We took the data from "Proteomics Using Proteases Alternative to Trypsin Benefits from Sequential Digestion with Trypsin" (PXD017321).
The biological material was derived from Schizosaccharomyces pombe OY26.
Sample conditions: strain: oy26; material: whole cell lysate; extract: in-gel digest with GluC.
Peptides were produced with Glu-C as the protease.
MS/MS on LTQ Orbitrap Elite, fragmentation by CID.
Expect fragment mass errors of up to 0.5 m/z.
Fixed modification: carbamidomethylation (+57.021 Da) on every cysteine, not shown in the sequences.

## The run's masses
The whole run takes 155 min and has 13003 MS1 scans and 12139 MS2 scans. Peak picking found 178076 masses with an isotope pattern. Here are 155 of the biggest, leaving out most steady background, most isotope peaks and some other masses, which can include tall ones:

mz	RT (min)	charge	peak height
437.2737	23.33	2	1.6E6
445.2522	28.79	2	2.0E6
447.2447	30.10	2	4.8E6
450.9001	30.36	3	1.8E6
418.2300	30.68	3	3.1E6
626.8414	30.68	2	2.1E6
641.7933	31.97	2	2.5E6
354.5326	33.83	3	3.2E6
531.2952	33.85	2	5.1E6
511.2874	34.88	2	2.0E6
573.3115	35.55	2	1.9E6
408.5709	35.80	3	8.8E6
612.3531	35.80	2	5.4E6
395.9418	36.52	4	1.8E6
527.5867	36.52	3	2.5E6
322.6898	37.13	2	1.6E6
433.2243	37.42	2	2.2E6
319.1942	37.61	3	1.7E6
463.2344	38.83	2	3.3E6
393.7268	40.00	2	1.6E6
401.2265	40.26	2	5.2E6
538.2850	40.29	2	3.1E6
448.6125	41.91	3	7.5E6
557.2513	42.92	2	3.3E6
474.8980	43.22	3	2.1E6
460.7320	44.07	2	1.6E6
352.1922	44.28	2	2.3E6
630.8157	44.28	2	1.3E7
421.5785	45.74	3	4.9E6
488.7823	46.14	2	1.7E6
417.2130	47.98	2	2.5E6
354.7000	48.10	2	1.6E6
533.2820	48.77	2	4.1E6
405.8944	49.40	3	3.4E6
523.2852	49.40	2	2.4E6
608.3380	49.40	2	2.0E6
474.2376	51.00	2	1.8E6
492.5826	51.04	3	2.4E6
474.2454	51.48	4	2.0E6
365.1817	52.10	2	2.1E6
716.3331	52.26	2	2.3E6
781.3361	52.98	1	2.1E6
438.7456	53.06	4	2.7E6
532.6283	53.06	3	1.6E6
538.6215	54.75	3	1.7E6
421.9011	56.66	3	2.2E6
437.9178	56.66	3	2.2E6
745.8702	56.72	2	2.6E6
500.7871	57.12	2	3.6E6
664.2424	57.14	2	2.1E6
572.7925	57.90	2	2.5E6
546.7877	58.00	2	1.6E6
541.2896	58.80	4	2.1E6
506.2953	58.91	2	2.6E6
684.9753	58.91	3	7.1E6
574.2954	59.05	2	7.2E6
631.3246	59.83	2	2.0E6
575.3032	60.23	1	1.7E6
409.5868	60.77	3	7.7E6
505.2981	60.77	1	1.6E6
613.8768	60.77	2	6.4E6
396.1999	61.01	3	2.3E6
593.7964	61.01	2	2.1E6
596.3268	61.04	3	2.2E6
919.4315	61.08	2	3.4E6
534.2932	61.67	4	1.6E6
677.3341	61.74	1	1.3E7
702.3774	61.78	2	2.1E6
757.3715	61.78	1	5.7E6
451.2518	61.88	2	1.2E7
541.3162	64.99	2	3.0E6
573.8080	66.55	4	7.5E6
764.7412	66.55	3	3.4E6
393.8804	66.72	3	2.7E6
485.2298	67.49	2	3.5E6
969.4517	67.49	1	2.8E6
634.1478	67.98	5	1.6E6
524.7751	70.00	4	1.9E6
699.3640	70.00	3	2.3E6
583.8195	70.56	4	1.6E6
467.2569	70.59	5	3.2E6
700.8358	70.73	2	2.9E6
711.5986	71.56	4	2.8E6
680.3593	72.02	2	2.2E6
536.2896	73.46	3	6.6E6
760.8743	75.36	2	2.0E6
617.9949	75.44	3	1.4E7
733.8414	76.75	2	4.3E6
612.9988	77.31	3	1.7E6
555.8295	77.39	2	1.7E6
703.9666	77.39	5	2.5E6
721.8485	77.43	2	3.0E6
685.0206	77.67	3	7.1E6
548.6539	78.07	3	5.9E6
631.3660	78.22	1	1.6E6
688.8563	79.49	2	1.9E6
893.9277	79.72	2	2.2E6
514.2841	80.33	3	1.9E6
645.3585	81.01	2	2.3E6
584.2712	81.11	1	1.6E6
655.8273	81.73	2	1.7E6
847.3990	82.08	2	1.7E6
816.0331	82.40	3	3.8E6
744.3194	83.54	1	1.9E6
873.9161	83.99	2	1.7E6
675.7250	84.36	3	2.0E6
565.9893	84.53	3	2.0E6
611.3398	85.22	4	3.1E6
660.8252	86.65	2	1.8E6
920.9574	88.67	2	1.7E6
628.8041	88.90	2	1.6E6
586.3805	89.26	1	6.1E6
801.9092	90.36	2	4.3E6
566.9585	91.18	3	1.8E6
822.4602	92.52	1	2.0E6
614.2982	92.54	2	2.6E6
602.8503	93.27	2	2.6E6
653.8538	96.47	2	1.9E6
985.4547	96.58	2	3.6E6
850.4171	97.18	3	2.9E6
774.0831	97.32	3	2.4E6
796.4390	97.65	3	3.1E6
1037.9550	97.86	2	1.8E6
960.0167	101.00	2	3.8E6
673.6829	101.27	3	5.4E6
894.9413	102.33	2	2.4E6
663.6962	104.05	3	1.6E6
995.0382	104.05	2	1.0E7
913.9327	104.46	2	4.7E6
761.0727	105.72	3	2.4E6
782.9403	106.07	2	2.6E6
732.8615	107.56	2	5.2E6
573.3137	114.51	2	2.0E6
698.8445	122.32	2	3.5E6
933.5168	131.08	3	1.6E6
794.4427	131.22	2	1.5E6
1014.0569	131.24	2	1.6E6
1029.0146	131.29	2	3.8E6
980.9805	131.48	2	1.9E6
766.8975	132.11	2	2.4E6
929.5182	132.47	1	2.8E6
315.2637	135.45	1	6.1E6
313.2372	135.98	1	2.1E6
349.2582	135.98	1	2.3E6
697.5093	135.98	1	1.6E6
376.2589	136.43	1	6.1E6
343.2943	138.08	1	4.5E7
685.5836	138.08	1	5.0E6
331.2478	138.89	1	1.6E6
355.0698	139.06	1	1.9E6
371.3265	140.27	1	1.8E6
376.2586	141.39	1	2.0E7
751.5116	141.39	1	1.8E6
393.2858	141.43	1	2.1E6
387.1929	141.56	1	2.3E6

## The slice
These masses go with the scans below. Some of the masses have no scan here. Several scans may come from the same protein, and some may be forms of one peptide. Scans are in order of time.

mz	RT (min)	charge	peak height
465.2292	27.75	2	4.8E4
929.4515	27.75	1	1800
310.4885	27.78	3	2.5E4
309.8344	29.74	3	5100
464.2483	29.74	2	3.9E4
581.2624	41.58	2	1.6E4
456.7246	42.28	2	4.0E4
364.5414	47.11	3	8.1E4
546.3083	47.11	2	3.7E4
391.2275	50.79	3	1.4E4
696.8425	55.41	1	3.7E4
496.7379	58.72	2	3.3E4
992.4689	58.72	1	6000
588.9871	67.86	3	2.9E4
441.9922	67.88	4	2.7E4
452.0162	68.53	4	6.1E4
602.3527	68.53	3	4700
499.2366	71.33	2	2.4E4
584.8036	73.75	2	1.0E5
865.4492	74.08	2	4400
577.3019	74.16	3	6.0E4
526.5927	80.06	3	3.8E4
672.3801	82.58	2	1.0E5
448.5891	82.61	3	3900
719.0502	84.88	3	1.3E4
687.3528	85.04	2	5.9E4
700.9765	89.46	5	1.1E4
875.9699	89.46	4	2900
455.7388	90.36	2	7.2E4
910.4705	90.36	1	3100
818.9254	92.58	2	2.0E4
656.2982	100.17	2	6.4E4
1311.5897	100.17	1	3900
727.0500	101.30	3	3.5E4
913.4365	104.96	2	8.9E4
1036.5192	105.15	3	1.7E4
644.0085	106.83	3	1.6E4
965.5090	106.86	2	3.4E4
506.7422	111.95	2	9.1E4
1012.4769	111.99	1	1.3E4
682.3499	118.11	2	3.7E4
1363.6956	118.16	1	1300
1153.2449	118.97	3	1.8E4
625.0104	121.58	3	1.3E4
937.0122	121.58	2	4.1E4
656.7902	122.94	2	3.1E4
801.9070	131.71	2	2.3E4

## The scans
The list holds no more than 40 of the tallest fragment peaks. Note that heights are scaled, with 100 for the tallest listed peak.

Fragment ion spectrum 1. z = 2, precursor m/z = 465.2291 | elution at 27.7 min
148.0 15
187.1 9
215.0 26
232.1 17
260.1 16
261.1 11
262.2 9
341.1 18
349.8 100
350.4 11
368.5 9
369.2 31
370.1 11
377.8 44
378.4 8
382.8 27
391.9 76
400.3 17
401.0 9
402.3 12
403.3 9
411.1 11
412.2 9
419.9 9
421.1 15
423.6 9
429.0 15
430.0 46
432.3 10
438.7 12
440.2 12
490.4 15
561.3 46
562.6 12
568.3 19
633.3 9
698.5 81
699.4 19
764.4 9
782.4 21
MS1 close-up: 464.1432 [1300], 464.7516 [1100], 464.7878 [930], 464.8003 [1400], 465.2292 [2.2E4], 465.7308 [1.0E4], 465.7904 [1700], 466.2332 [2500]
Best candidate: ACHAKTLE (confidence 99%)
Marked peaks:
148.0  y1
232.1  b2
261.1  y2
341.1  a3
349.8  y6^2
369.2  b3
370.1  b3 iso1
391.9  b7^2
430.0  y7^2
440.2  b4
490.4  y4
561.3  y5
568.3  b5
698.5  y6
699.4  y6 iso1
764.4  b7-18
782.4  b7

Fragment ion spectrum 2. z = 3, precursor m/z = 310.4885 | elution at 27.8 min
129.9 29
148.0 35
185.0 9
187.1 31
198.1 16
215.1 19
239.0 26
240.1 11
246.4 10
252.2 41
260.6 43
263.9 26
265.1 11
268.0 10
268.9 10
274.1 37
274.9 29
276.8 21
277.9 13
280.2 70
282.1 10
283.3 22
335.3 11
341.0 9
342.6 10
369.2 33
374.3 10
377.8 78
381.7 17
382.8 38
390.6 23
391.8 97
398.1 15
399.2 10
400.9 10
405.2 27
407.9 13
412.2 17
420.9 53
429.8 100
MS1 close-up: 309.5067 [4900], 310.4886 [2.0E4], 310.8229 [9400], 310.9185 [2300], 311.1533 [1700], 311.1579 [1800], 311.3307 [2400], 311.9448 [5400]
Same neutral mass as scan 1, in a different charge state and at about the same time. Recurring here: scan 1's b3, b7^2, y1 and y7^2.
Best candidate: ACHAKTLE (confidence 95%)
Marked peaks:
148.0  y1
335.3  b6^2
369.2  b3
391.8  b7^2
429.8  y7^2

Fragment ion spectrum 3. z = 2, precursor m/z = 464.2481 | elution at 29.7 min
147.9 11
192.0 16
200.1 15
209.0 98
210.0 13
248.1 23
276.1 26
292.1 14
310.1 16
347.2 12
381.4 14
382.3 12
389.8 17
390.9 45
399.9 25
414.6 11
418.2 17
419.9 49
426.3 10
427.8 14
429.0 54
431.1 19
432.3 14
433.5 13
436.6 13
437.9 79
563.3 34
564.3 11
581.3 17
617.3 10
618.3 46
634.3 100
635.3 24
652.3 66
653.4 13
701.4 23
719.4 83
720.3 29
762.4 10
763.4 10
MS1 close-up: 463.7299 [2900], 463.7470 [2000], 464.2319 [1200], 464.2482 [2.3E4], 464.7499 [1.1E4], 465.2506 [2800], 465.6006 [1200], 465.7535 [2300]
Best candidate: AHTSLAAKE (confidence 99%)
Marked peaks:
147.9  y1
209.0  b2
276.1  y2
292.1  b3-18
310.1  b3
347.2  y3
390.9  b8^2
418.2  y4
429.0  y8^2
563.3  b6-18
564.3  b6-18 iso1
581.3  b6
618.3  y6
634.3  b7-18
635.3  b7-18 iso1
652.3  b7
653.4  b7 iso1
701.4  y7-18
719.4  y7
720.3  y7 iso1
762.4  b8-18

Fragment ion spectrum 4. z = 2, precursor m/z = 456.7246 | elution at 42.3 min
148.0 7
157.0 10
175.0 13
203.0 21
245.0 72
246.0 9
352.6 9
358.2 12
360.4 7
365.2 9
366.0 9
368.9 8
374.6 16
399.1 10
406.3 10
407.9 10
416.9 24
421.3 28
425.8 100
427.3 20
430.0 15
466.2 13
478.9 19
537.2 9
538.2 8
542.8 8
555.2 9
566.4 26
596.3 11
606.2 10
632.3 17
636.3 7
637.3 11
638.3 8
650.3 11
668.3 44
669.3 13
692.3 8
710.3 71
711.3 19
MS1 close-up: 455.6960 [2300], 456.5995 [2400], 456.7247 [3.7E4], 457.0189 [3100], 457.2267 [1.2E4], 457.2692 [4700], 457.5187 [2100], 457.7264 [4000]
Best candidate: TTNTHLPE (confidence 99%)
Marked peaks:
148.0  y1
175.0  a2
203.0  b2
245.0  y2
358.2  y3
406.3  y7^2
537.2  b5-18
555.2  b5
596.3  y5
650.3  b6-18
668.3  b6
669.3  b6 iso1
692.3  y6-18
710.3  y6
711.3  y6 iso1

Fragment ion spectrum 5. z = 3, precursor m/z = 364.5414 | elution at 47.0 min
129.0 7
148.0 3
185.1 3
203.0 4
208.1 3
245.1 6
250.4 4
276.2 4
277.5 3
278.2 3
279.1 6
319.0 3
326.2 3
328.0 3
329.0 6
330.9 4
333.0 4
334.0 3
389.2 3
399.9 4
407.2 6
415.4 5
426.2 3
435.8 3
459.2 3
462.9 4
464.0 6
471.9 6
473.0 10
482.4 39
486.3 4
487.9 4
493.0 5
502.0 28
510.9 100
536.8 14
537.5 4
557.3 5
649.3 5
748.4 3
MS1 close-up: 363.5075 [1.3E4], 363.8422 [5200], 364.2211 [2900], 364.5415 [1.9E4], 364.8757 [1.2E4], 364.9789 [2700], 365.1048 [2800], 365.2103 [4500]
Best candidate: AGSKVYKLPE (confidence 99%)
Marked peaks:
129.0  b2
148.0  y1
245.1  y2
326.2  b4-18
473.0  b9^2
482.4  y8^2
486.3  y4
502.0  y9-18^2
510.9  y9^2
649.3  y5
748.4  y6

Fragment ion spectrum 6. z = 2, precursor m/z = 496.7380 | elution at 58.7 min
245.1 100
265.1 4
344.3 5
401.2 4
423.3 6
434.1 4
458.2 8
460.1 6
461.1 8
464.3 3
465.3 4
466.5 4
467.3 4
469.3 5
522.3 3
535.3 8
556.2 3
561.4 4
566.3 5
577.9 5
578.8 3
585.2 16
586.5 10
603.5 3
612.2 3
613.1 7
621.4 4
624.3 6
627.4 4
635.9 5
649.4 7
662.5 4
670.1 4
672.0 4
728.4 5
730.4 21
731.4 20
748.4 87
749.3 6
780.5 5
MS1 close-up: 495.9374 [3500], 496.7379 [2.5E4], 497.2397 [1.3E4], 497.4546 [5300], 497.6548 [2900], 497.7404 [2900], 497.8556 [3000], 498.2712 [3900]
Best candidate: TYAAQNVPE (confidence 99%)
Marked peaks:
245.1  y2
265.1  b2
344.3  y3
458.2  y4
535.3  b5
586.5  y5
649.4  b6
728.4  y7
730.4  b7-18
748.4  b7
749.3  b7 iso1

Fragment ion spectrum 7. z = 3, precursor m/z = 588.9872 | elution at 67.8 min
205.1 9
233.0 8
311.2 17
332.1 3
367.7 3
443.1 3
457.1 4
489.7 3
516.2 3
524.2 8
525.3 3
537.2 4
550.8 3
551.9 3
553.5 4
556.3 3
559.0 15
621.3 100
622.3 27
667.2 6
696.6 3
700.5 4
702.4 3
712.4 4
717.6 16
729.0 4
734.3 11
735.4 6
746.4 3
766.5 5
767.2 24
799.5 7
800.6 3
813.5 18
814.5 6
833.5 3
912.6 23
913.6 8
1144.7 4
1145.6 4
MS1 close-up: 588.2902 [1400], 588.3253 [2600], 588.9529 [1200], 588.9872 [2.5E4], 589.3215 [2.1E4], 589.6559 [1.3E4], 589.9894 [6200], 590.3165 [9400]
Best candidate: TMVTKGKWVIPGYRE (confidence 99%)
Marked peaks:
205.1  a2
233.0  b2
311.2  y5^2
332.1  b3
367.7  y6^2
516.2  b9^2
524.2  y4
525.3  y4 iso1
621.3  y5
622.3  y5 iso1
717.6  y12^2
734.3  y6
735.4  y6 iso1
746.4  b7
767.2  y13^2
833.5  y7
1144.7  b10
1145.6  b10 iso1

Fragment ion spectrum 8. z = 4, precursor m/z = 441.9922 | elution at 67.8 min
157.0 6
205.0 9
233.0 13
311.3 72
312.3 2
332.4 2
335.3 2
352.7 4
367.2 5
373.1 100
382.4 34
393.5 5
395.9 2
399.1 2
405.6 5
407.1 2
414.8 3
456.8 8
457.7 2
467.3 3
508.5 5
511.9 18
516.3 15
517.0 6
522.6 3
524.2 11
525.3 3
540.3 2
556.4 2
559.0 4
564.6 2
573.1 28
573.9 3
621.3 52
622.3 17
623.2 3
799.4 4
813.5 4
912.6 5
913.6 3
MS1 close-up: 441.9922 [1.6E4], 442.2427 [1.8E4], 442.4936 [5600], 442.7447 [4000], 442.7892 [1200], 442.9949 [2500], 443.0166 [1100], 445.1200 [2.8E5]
The same neutral mass as scan 7, in a different charge state and at about the same time. Recurring here: scan 7's b2, b9^2, y4, y5 and y5^2.
Best candidate: TMVTKGKWVIPGYRE (confidence 99%)
Marked peaks:
205.0  a2
233.0  b2
311.3  y5^2
382.4  b10^3
467.3  y3
511.9  y13^3
516.3  b9^2
524.2  y4
525.3  y4 iso1
573.1  b10^2
621.3  y5
622.3  y5 iso1

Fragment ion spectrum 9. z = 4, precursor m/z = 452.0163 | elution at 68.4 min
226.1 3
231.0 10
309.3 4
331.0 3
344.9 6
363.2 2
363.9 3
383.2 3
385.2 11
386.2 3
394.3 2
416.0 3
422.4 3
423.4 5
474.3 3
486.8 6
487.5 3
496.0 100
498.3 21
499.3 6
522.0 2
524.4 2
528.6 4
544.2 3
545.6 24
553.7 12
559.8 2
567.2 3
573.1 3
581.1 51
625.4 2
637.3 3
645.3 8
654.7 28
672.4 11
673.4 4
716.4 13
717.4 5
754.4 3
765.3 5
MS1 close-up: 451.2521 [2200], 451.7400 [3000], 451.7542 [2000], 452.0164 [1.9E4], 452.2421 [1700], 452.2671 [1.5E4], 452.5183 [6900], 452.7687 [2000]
Best candidate: DRLLFAVPKKGRLYE (confidence 99%)
Marked peaks:
383.2  y6^2
385.2  b3
386.2  b3 iso1
496.0  y8^2
498.3  b4
499.3  b4 iso1
545.6  y9^2
553.7  b14^3
581.1  y10^2
637.3  y5
645.3  b5
654.7  y11^2
716.4  b6
717.4  b6 iso1
765.3  y6

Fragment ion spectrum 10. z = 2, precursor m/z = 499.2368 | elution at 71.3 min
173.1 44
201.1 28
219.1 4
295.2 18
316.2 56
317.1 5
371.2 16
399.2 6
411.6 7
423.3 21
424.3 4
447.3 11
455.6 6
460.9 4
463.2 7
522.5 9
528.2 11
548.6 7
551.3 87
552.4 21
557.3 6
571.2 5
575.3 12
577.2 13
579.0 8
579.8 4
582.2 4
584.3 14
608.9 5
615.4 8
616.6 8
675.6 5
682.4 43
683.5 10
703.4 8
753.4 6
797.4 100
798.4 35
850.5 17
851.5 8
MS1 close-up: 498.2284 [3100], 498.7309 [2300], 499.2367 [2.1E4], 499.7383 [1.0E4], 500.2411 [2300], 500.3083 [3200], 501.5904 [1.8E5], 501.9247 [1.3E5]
Best candidate: SLDMGAKFE (confidence 99%)
Marked peaks:
173.1  a2
201.1  b2
295.2  y2
316.2  b3
399.2  y7^2
423.3  y3
424.3  y3 iso1
447.3  b4
551.3  y5
552.4  y5 iso1
557.3  b6-18
575.3  b6
682.4  y6
683.5  y6 iso1
703.4  b7
797.4  y7
798.4  y7 iso1
850.5  b8
851.5  b8 iso1

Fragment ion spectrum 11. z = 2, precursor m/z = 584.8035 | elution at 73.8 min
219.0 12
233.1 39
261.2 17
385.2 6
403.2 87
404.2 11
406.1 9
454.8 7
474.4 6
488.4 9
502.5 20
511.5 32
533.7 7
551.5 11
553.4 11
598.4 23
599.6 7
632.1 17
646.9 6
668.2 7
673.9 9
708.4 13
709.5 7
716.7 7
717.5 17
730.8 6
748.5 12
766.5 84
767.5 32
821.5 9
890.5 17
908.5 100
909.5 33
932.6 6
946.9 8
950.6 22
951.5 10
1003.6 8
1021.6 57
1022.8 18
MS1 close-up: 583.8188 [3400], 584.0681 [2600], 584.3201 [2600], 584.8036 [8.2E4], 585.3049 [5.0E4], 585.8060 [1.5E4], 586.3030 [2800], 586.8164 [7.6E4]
Best candidate: FLSLHPAPSAE (confidence 99%)
Marked peaks:
219.0  y2
233.1  a2
261.2  b2
385.2  y4-18
403.2  y4
404.2  y4 iso1
454.8  y9^2
474.4  y5
502.5  y10-18^2 or b10-18^2
511.5  y10^2 or b10^2
598.4  b5
599.6  b5 iso1
708.4  y7
709.5  y7 iso1
748.5  b7-18
766.5  b7
767.5  b7 iso1
821.5  y8
890.5  y9-18
908.5  y9
909.5  y9 iso1
932.6  b9-18
950.6  b9
951.5  b9 iso1
1021.6  y10
1022.8  y10 iso1

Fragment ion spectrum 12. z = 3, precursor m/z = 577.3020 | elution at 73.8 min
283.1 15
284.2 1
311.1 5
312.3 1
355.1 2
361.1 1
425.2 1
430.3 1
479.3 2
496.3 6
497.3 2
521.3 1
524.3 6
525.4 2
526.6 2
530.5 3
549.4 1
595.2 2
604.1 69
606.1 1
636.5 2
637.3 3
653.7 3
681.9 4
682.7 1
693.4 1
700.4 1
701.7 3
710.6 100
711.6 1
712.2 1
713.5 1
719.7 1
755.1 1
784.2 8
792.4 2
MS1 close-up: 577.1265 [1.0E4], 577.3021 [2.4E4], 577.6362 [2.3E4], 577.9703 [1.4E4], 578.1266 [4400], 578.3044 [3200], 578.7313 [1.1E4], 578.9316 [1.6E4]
Best candidate: YFGGVPPVNVSHKSLE (confidence 90%)
Marked peaks:
283.1  a2
311.1  b2
496.3  a5
524.3  b5
525.4  b5 iso1
604.1  y11^2
653.7  y12^2
681.9  y13^2
710.6  y14^2
784.2  y15^2

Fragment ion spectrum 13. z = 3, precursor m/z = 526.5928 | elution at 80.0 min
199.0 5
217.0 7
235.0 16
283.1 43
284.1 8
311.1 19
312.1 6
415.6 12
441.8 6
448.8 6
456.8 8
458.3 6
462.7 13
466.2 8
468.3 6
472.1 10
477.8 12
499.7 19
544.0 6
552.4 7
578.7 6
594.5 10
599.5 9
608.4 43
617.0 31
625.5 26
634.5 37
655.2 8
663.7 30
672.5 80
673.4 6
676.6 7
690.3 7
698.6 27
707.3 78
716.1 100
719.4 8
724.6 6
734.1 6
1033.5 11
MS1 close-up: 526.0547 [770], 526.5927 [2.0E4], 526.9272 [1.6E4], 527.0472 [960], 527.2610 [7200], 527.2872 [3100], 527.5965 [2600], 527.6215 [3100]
Best candidate: FYFKKDSLWQSE (confidence 99%)
Marked peaks:
217.0  y2-18
235.0  y2
283.1  a2
311.1  b2
415.6  b6^2
448.8  b10^3
458.3  b3
477.8  y11^3 or b11^3
599.5  b9-18^2
608.4  b9^2
625.5  y10-18^2
634.5  y10^2
663.7  b10-18^2 or b10-17^2
672.5  b10^2
716.1  y11^2 or b11^2

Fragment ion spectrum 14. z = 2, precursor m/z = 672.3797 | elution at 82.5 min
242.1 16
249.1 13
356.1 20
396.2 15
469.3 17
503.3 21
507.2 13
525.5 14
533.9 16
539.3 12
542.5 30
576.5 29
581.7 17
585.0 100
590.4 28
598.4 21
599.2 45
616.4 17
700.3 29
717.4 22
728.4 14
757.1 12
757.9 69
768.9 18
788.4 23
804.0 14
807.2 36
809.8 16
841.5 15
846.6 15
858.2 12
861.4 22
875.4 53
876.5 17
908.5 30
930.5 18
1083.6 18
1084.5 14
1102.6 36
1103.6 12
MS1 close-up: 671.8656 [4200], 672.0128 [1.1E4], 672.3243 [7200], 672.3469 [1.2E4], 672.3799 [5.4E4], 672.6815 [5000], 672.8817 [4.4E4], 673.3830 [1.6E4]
Best candidate: LQNLSATLKNIE (confidence 99%)
Marked peaks:
242.1  b2
356.1  b3
469.3  b4
503.3  y4
539.3  b5-17
542.5  b10^2
616.4  y5
700.3  y6-17
717.4  y6
728.4  b7
788.4  y7
841.5  b8
875.4  y8
876.5  y8 iso1
1083.6  b10
1102.6  y10
1103.6  y10 iso1

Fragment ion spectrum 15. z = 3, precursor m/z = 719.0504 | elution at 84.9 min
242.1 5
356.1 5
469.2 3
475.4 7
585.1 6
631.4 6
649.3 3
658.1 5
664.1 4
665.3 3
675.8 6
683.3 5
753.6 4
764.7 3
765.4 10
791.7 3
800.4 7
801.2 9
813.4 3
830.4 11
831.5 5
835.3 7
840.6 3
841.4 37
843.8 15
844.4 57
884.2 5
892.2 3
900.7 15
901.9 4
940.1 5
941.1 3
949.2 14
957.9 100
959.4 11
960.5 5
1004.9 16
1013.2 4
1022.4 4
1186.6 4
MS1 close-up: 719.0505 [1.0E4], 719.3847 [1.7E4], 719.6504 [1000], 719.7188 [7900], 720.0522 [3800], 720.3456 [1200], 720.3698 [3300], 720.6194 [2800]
Against scan 14, this peptide measures about 811.38 Da heavier. Shared peaks include that scan's b2, b3 and b4.
Best candidate: LQNLSATLKNIEQARPTEE (confidence 99%)
Marked peaks:
242.1  b2
356.1  b3
469.2  b4
631.4  y5
658.1  y11^2
765.4  y13^2
800.4  y14^2
830.4  y7
831.5  y7 iso1
841.4  b8 or b15^2
843.8  y15^2
900.7  y16^2
940.1  b17^2
957.9  y17^2
959.4  y8
960.5  y8 iso1
1004.9  b18^2
1186.6  y10

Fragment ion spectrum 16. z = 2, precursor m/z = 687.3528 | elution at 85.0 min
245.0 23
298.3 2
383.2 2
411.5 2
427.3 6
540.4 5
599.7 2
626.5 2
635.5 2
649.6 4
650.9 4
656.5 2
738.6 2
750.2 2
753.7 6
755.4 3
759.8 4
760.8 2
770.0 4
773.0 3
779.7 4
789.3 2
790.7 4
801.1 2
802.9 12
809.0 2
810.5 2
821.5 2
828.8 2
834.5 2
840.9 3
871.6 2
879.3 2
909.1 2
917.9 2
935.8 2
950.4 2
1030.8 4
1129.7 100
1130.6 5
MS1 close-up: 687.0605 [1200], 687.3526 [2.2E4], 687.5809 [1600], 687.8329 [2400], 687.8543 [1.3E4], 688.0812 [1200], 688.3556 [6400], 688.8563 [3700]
Best candidate: ITIEDMKQAVPE (confidence 35%)
Marked peaks:
245.0  y2
802.9  y7
1030.8  b9
1129.7  b10
1130.6  b10 iso1

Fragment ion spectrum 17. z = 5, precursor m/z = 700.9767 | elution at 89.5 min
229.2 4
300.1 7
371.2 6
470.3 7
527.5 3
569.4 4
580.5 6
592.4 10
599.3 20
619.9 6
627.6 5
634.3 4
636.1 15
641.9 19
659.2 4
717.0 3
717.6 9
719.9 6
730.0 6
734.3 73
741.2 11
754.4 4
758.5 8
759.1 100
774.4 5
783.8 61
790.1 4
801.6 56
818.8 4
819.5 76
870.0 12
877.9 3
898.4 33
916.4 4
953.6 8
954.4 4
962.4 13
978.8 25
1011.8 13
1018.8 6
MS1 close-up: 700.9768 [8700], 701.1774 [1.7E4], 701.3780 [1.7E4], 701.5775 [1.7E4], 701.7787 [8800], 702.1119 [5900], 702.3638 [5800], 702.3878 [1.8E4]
Best candidate: DLAAVVGEDVGRVAILQGPMAAKHSTKVNEPAKE (confidence 90%)
Marked peaks:
229.2  b2
300.1  b3
371.2  b4
470.3  b5
569.4  b6
599.3  y17^3
719.9  y13^2
790.1  b16^2
898.4  y17^2
916.4  y26^3
962.4  y18^2
1018.8  y19^2

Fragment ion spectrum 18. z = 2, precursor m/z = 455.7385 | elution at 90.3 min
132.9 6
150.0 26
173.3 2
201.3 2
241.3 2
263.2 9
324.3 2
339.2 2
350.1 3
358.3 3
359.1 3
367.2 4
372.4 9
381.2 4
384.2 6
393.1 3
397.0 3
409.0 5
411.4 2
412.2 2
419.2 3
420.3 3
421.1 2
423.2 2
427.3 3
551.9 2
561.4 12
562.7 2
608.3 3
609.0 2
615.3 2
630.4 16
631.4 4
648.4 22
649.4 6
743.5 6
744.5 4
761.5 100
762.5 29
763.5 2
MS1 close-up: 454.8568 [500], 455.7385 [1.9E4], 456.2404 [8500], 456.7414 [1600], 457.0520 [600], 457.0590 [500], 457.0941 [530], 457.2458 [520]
Best candidate: KFGDLSIM (confidence 90%)
Marked peaks:
150.0  y1
263.2  y2
372.4  b7-18^2
561.4  b5
630.4  b6-18
648.4  b6
649.4  b6 iso1
743.5  b7-18
761.5  b7
762.5  b7 iso1

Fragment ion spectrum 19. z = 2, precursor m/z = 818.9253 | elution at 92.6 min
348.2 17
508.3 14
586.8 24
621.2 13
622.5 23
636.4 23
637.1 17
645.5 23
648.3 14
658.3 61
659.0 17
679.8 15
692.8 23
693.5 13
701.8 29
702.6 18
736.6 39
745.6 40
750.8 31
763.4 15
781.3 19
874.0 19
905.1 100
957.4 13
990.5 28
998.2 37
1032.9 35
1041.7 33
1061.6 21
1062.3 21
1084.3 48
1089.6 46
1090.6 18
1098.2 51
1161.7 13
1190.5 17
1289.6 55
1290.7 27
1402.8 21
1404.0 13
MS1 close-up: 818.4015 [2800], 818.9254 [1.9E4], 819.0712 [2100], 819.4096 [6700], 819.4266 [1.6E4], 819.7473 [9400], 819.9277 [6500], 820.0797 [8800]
Best candidate: KTYDGPTGGIVTVLSE (confidence 99%)
Marked peaks:
348.2  y3
508.3  b4
645.5  b13^2
701.8  b14^2
745.6  b15^2
763.4  b7
990.5  b10
1061.6  a11
1089.6  b11
1090.6  b11 iso1
1190.5  b12
1289.6  b13
1290.7  b13 iso1
1402.8  b14
1404.0  b14 iso1

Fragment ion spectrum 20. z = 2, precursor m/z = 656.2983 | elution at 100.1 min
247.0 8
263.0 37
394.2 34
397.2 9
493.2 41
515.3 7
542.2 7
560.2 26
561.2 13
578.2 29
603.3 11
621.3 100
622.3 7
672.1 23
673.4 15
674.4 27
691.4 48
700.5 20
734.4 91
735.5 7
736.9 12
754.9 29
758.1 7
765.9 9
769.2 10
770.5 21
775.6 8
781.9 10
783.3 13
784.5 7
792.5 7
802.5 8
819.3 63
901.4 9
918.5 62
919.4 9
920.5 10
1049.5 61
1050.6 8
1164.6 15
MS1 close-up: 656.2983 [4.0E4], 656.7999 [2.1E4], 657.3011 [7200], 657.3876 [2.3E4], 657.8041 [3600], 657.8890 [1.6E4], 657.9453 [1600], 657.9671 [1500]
Best candidate: NGGYSVIQVMDE (confidence 99%)
Marked peaks:
263.0  y2
394.2  y3
493.2  y4
560.2  b6-18
578.2  b6
603.3  y5-18
621.3  y5
622.3  y5 iso1
674.4  b7-17
691.4  b7
734.4  y6
735.5  y6 iso1
819.3  b8
901.4  b9-17
918.5  b9
919.4  b9 iso1
920.5  y8
1049.5  b10
1050.6  b10 iso1
1164.6  b11

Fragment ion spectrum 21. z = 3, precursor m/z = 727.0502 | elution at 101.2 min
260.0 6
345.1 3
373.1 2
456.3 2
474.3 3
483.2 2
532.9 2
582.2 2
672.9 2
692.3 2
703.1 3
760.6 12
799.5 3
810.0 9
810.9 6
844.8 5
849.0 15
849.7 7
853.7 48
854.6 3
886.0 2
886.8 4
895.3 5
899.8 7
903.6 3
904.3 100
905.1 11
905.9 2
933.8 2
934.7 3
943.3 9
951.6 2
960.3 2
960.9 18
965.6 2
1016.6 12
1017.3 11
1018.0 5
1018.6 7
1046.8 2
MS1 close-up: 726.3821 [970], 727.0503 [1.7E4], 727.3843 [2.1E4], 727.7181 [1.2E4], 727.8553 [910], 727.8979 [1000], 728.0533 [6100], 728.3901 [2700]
Best candidate: SGDITSVDQLVGRRIVTSFE (confidence 99%)
Marked peaks:
260.0  b3
373.1  b4
474.3  b5
483.2  y4
703.1  y12^2
760.6  y13^2
799.5  b15^2
810.0  y14^2
849.0  b16^2
853.7  y15^2
899.8  b17^2
903.6  b9
904.3  y16^2
943.3  b18^2
960.9  y17^2
1016.6  b10 or b19^2
1018.0  y18^2

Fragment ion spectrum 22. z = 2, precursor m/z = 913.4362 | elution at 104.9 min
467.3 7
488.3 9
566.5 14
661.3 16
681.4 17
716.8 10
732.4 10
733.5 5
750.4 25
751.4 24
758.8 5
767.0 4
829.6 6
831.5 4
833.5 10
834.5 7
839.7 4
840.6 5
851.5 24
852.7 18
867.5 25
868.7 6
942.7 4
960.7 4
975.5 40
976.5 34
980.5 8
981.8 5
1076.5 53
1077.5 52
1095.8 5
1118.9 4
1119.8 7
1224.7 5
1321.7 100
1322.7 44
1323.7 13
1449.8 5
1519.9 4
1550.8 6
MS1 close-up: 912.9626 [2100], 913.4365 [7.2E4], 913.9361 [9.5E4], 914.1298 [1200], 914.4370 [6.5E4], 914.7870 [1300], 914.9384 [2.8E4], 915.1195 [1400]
Best candidate: GYSPVFVTPPTNSPYAE (confidence 90%)
Marked peaks:
566.5  y5
732.4  b7-18
733.5  b7-18 iso1
750.4  b7
833.5  b8-18
851.5  b8
975.5  y9
1076.5  y10
1322.7  y12
1323.7  y12 iso1

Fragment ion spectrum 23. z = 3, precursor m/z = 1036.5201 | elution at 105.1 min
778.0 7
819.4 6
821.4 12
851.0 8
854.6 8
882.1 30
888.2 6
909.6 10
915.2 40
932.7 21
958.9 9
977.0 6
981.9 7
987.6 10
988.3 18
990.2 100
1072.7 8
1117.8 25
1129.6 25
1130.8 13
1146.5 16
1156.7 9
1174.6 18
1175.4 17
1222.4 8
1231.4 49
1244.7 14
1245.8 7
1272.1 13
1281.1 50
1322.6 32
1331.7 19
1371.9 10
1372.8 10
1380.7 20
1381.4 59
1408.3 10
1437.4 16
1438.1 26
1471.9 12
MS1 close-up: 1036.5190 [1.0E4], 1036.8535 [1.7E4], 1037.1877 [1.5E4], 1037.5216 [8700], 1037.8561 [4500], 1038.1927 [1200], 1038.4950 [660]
Best candidate: AIVAAKGVDDSEWEKTYDGPTGGIVTVLSE (confidence 90%)
Marked peaks:
819.4  y16^2
821.4  b24^3
851.0  b16^2
932.7  b17^2
958.9  b28^3
977.0  y18^2
990.2  b18^2
1072.7  y11
1117.8  b21^2
1129.6  y12
1130.8  y12 iso1
1146.5  b22^2
1156.7  b12
1174.6  b23^2
1231.4  b24^2
1244.7  y13
1245.8  y13 iso1
1281.1  b25^2
1322.6  b26-18^2 or b26-17^2
1371.9  b27-18^2
1380.7  b27^2
1437.4  b28^2
1471.9  b14 or b29-18^2

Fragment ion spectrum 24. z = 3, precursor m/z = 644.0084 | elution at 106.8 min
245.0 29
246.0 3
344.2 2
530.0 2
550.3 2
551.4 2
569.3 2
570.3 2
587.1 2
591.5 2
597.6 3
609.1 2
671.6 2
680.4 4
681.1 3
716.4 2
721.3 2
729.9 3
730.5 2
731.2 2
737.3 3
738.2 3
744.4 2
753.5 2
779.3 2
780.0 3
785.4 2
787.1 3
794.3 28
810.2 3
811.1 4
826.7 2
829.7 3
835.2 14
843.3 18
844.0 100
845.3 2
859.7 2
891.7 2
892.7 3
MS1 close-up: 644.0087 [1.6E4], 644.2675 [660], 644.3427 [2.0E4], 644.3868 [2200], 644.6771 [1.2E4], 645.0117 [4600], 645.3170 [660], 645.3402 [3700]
Best candidate: LVDLQFGGCKLQVQVPE (confidence 99%)
Marked peaks:
245.0  y2
569.3  b5
680.4  b12^2
729.9  b13^2
794.3  b14^2
843.3  b15^2

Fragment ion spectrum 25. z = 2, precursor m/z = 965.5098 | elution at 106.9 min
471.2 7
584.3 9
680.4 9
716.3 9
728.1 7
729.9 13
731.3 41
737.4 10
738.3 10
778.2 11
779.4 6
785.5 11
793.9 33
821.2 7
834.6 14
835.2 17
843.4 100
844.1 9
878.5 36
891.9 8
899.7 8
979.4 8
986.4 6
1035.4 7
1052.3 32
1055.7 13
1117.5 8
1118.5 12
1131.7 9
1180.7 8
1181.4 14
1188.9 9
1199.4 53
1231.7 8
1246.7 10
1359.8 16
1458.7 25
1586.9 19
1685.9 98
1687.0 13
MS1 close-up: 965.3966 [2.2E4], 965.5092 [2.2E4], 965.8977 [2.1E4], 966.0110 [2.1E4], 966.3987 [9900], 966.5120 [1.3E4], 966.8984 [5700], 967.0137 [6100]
Same neutral mass as scan 24, in a different charge state and at about the same time. Recurring here: that scan's b12^2, b13^2, b14^2 and b15^2.
Best candidate: LVDLQFGGCKLQVQVPE (confidence 99%)
Marked peaks:
471.2  y8^2
680.4  b12^2
716.3  b6
729.9  b13^2
793.9  b14^2
843.4  b15^2
891.9  b16^2
1118.5  b10
1231.7  b11
1359.8  b12
1458.7  b13
1586.9  b14
1685.9  b15
1687.0  b15 iso1

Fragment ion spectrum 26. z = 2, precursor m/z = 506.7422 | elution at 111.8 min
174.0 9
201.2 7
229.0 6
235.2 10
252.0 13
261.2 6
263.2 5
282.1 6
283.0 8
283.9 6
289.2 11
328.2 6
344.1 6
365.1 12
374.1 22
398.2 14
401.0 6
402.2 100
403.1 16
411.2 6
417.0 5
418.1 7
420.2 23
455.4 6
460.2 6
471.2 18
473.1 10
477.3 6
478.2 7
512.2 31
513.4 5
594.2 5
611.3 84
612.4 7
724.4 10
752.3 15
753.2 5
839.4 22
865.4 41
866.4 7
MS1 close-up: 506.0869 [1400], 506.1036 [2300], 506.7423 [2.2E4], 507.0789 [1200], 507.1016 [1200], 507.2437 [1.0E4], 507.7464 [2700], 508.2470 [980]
Best candidate: [Acetyl]-MDLVNHLE (confidence 99%)
Marked peaks:
174.0  b1
289.2  b2
374.1  a3
398.2  y3
402.2  b3
403.1  b3 iso1
411.2  y7-18^2
420.2  y7^2
512.2  y4
513.4  y4 iso1
594.2  y5-17
611.3  y5
612.4  y5 iso1
724.4  y6
752.3  b6
753.2  b6 iso1
839.4  y7
865.4  b7
866.4  b7 iso1

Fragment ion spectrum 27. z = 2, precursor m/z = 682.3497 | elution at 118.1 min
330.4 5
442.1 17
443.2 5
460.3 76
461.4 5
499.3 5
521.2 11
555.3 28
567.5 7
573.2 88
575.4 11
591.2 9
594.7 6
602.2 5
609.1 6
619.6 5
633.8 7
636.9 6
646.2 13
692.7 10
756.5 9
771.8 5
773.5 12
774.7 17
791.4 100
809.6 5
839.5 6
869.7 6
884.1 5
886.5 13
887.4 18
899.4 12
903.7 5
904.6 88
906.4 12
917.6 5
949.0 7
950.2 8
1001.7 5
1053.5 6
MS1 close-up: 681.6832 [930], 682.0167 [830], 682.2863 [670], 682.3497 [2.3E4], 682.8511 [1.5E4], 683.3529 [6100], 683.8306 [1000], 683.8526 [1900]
Best candidate: VTFVNMVLPNTE (confidence 90%)
Marked peaks:
330.4  b3-18
460.3  y4
461.4  y4 iso1
555.3  y5-18
573.2  y5
773.5  b7-18
791.4  b7
886.5  b8-18
887.4  b8-17
899.4  y8-18
904.6  b8
917.6  y8
1001.7  b9

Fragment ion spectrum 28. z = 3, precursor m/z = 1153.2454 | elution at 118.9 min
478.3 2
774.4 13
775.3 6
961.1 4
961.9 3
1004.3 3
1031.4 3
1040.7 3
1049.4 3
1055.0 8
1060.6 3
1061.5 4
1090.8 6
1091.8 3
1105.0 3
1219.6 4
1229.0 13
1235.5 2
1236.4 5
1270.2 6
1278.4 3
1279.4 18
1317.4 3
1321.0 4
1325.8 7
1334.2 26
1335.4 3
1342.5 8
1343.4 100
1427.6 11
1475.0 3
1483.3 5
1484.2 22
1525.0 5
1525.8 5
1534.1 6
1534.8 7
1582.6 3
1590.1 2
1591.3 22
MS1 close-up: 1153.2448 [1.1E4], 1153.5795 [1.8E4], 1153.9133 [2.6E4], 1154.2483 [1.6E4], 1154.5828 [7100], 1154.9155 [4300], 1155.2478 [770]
Best candidate: TITKDSTSFSFTHPSGLLSATQFTQPALTLME (confidence 60%)
Marked peaks:
774.4  y7
775.3  y7 iso1
961.1  b18^2
1055.0  b30-17^3 or b30-18^3
1090.8  b21^2
1483.3  b28^2
1534.1  b29^2

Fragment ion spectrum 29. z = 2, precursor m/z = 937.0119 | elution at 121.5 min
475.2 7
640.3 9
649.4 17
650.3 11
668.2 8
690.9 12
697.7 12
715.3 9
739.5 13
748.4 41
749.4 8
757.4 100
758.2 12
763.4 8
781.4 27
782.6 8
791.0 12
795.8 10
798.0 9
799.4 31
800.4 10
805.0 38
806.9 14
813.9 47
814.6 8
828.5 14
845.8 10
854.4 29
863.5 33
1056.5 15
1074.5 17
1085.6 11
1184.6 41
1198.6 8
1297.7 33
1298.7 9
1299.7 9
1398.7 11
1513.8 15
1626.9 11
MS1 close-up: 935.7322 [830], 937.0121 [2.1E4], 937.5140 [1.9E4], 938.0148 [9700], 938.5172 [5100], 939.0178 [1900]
Best candidate: TLTIEQLKEQLTDIVE (confidence 99%)
Marked peaks:
475.2  y4
649.4  b11^2 or y11-18^2
668.2  b6-18
748.4  b13-18^2
757.4  b13^2
781.4  b7-18
782.6  b7-18 iso1
799.4  b7
813.9  b14^2
863.5  b15^2
1056.5  b9
1074.5  y9
1184.6  b10
1297.7  b11
1298.7  b11 iso1
1398.7  b12
1513.8  b13
1626.9  b14

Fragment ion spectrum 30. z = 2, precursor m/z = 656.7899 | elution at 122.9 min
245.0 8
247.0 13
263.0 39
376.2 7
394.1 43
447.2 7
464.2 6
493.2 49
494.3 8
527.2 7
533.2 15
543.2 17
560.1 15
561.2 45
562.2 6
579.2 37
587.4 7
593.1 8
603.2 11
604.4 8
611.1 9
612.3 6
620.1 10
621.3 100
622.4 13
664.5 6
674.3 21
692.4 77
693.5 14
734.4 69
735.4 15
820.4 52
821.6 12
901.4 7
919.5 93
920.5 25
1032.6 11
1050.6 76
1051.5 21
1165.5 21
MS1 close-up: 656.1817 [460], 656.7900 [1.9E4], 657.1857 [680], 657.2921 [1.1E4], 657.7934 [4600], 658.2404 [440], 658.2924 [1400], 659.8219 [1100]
Compared with scan 20, the neutral mass is about 0.98 Da heavier. The peaks in common include scan 20's y2, y3, y4, y5 and y6.
Best candidate: N[Deamidated]GGYSVIQVMDE (confidence 95%)
Marked peaks:
245.0  y2-18
263.0  y2
394.1  y3
493.2  y4
494.3  y4 iso1
561.2  b6-18
579.2  b6
603.2  y5-18
621.3  y5
622.4  y5 iso1
664.5  a7
674.3  b7-18
692.4  b7
693.5  b7 iso1
734.4  y6
735.4  y6 iso1
820.4  b8
901.4  b9-18
919.5  b9
1032.6  b10-18
1050.6  b10
1051.5  b10 iso1
1165.5  b11

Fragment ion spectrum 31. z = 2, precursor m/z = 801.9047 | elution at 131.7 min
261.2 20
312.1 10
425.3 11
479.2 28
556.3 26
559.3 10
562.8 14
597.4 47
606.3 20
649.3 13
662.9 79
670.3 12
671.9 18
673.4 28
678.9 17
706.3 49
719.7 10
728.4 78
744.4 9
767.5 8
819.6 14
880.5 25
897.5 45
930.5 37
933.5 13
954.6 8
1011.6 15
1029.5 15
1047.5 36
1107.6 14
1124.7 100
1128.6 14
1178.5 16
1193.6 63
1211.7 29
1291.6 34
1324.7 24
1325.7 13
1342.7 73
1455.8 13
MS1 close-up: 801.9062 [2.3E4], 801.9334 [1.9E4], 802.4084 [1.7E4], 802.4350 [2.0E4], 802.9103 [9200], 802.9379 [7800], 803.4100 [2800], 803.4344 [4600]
Best candidate: ASCALGIADAVVDLVE (confidence 45%); alternatively ASCALGIADAVVDVLE (confidence 40%)
The peaks leave doubt about the order of one residue pair.
Marked peaks (best match):
556.3  y5-18
673.4  b7 or y6
744.4  y7 or b8
930.5  y9
1011.6  b11-18
1029.5  b11
1128.6  b12
1455.8  b15

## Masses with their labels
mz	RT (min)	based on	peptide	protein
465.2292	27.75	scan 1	ACHAKTLE	fas1
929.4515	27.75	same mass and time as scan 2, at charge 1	ACHAKTLE	fas1
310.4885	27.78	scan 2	ACHAKTLE	fas1
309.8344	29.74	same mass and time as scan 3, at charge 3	AHTSLAAKE	fas1
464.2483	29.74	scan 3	AHTSLAAKE	fas1
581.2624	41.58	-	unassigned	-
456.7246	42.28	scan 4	TTNTHLPE	fas1
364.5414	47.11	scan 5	AGSKVYKLPE	fas1
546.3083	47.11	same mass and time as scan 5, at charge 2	AGSKVYKLPE	fas1
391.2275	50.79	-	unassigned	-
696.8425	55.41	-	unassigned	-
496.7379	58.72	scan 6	TYAAQNVPE	fas1
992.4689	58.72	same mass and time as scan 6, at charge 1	TYAAQNVPE	fas1
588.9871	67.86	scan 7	TMVTKGKWVIPGYRE	atp7
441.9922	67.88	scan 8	TMVTKGKWVIPGYRE	atp7
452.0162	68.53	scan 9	DRLLFAVPKKGRLYE	his1
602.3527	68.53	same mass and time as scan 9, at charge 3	DRLLFAVPKKGRLYE	his1
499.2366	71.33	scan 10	SLDMGAKFE	fas1
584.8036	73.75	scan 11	FLSLHPAPSAE	fas1
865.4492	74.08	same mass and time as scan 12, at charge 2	YFGGVPPVNVSHKSLE	fas1
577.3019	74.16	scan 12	YFGGVPPVNVSHKSLE	fas1
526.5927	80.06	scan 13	FYFKKDSLWQSE	fas1
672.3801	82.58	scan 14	LQNLSATLKNIE	atp7
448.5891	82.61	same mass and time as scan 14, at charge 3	LQNLSATLKNIE	atp7
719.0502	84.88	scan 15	LQNLSATLKNIEQARPTEE	atp7
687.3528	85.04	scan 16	ITIEDMKQAVPE (only a guess)	atp7, if the peptide is right
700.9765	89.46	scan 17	DLAAVVGEDVGRVAILQGPMAAKHSTKVNEPAKE	fas1
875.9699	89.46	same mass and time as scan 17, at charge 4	DLAAVVGEDVGRVAILQGPMAAKHSTKVNEPAKE	fas1
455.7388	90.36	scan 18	KFGDLSIM	atp7
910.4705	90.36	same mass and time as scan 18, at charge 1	KFGDLSIM	atp7
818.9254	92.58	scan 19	KTYDGPTGGIVTVLSE	fas1
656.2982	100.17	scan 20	NGGYSVIQVMDE	fas1
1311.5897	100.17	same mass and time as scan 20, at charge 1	NGGYSVIQVMDE	fas1
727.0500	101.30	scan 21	SGDITSVDQLVGRRIVTSFE	his1
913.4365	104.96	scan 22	GYSPVFVTPPTNSPYAE	fas1
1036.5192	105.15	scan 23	AIVAAKGVDDSEWEKTYDGPTGGIVTVLSE	fas1
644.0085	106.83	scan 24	LVDLQFGGCKLQVQVPE	his1
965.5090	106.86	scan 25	LVDLQFGGCKLQVQVPE	his1
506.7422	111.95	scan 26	[Acetyl]-MDLVNHLE	his1
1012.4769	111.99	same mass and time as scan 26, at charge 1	[Acetyl]-MDLVNHLE	his1
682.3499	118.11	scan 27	VTFVNMVLPNTE	fas1
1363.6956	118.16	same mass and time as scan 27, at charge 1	VTFVNMVLPNTE	fas1
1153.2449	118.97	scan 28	TITKDSTSFSFTHPSGLLSATQFTQPALTLME (uncertain)	fas1, if the peptide is right
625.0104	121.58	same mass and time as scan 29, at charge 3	TLTIEQLKEQLTDIVE	fas1
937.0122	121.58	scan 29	TLTIEQLKEQLTDIVE	fas1
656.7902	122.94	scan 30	N[Deamidated]GGYSVIQVMDE	fas1
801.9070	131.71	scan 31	ASCALGIADAVVDLVE (only a guess)	his1, if the peptide is right

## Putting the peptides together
- Scans 1, 2, 3, 4, 5, 6, 10, 11, 12, 13, 17, 19, 20, 22, 23, 27, 29 and 30: 16 peptides of Fatty acid synthase subunit beta (fas1, Q9UUG0). These scans cover residues 42-52, 351-358, 528-536, 801-839, 1029-1074, 1104-1119, 1127-1136, 1543-1571, 1613-1621, 1628-1639 and 1950-1973 of its 2073 residues. Scan 28 may belong here too.
- Scans 7, 8, 14, 15 and 18: 4 peptides of ATP synthase subunit d, mitochondrial (atp7, O94390). These scans cover residues 116-134 and 153-175 of its 175 residues. Scan 16 may belong here too.
- Scans 9, 21, 24, 25 and 26: 4 peptides of ATP phosphoribosyltransferase (his1, P40373). These scans cover residues 1-23 and 97-133 of its 310 residues. Scan 31 may belong here too.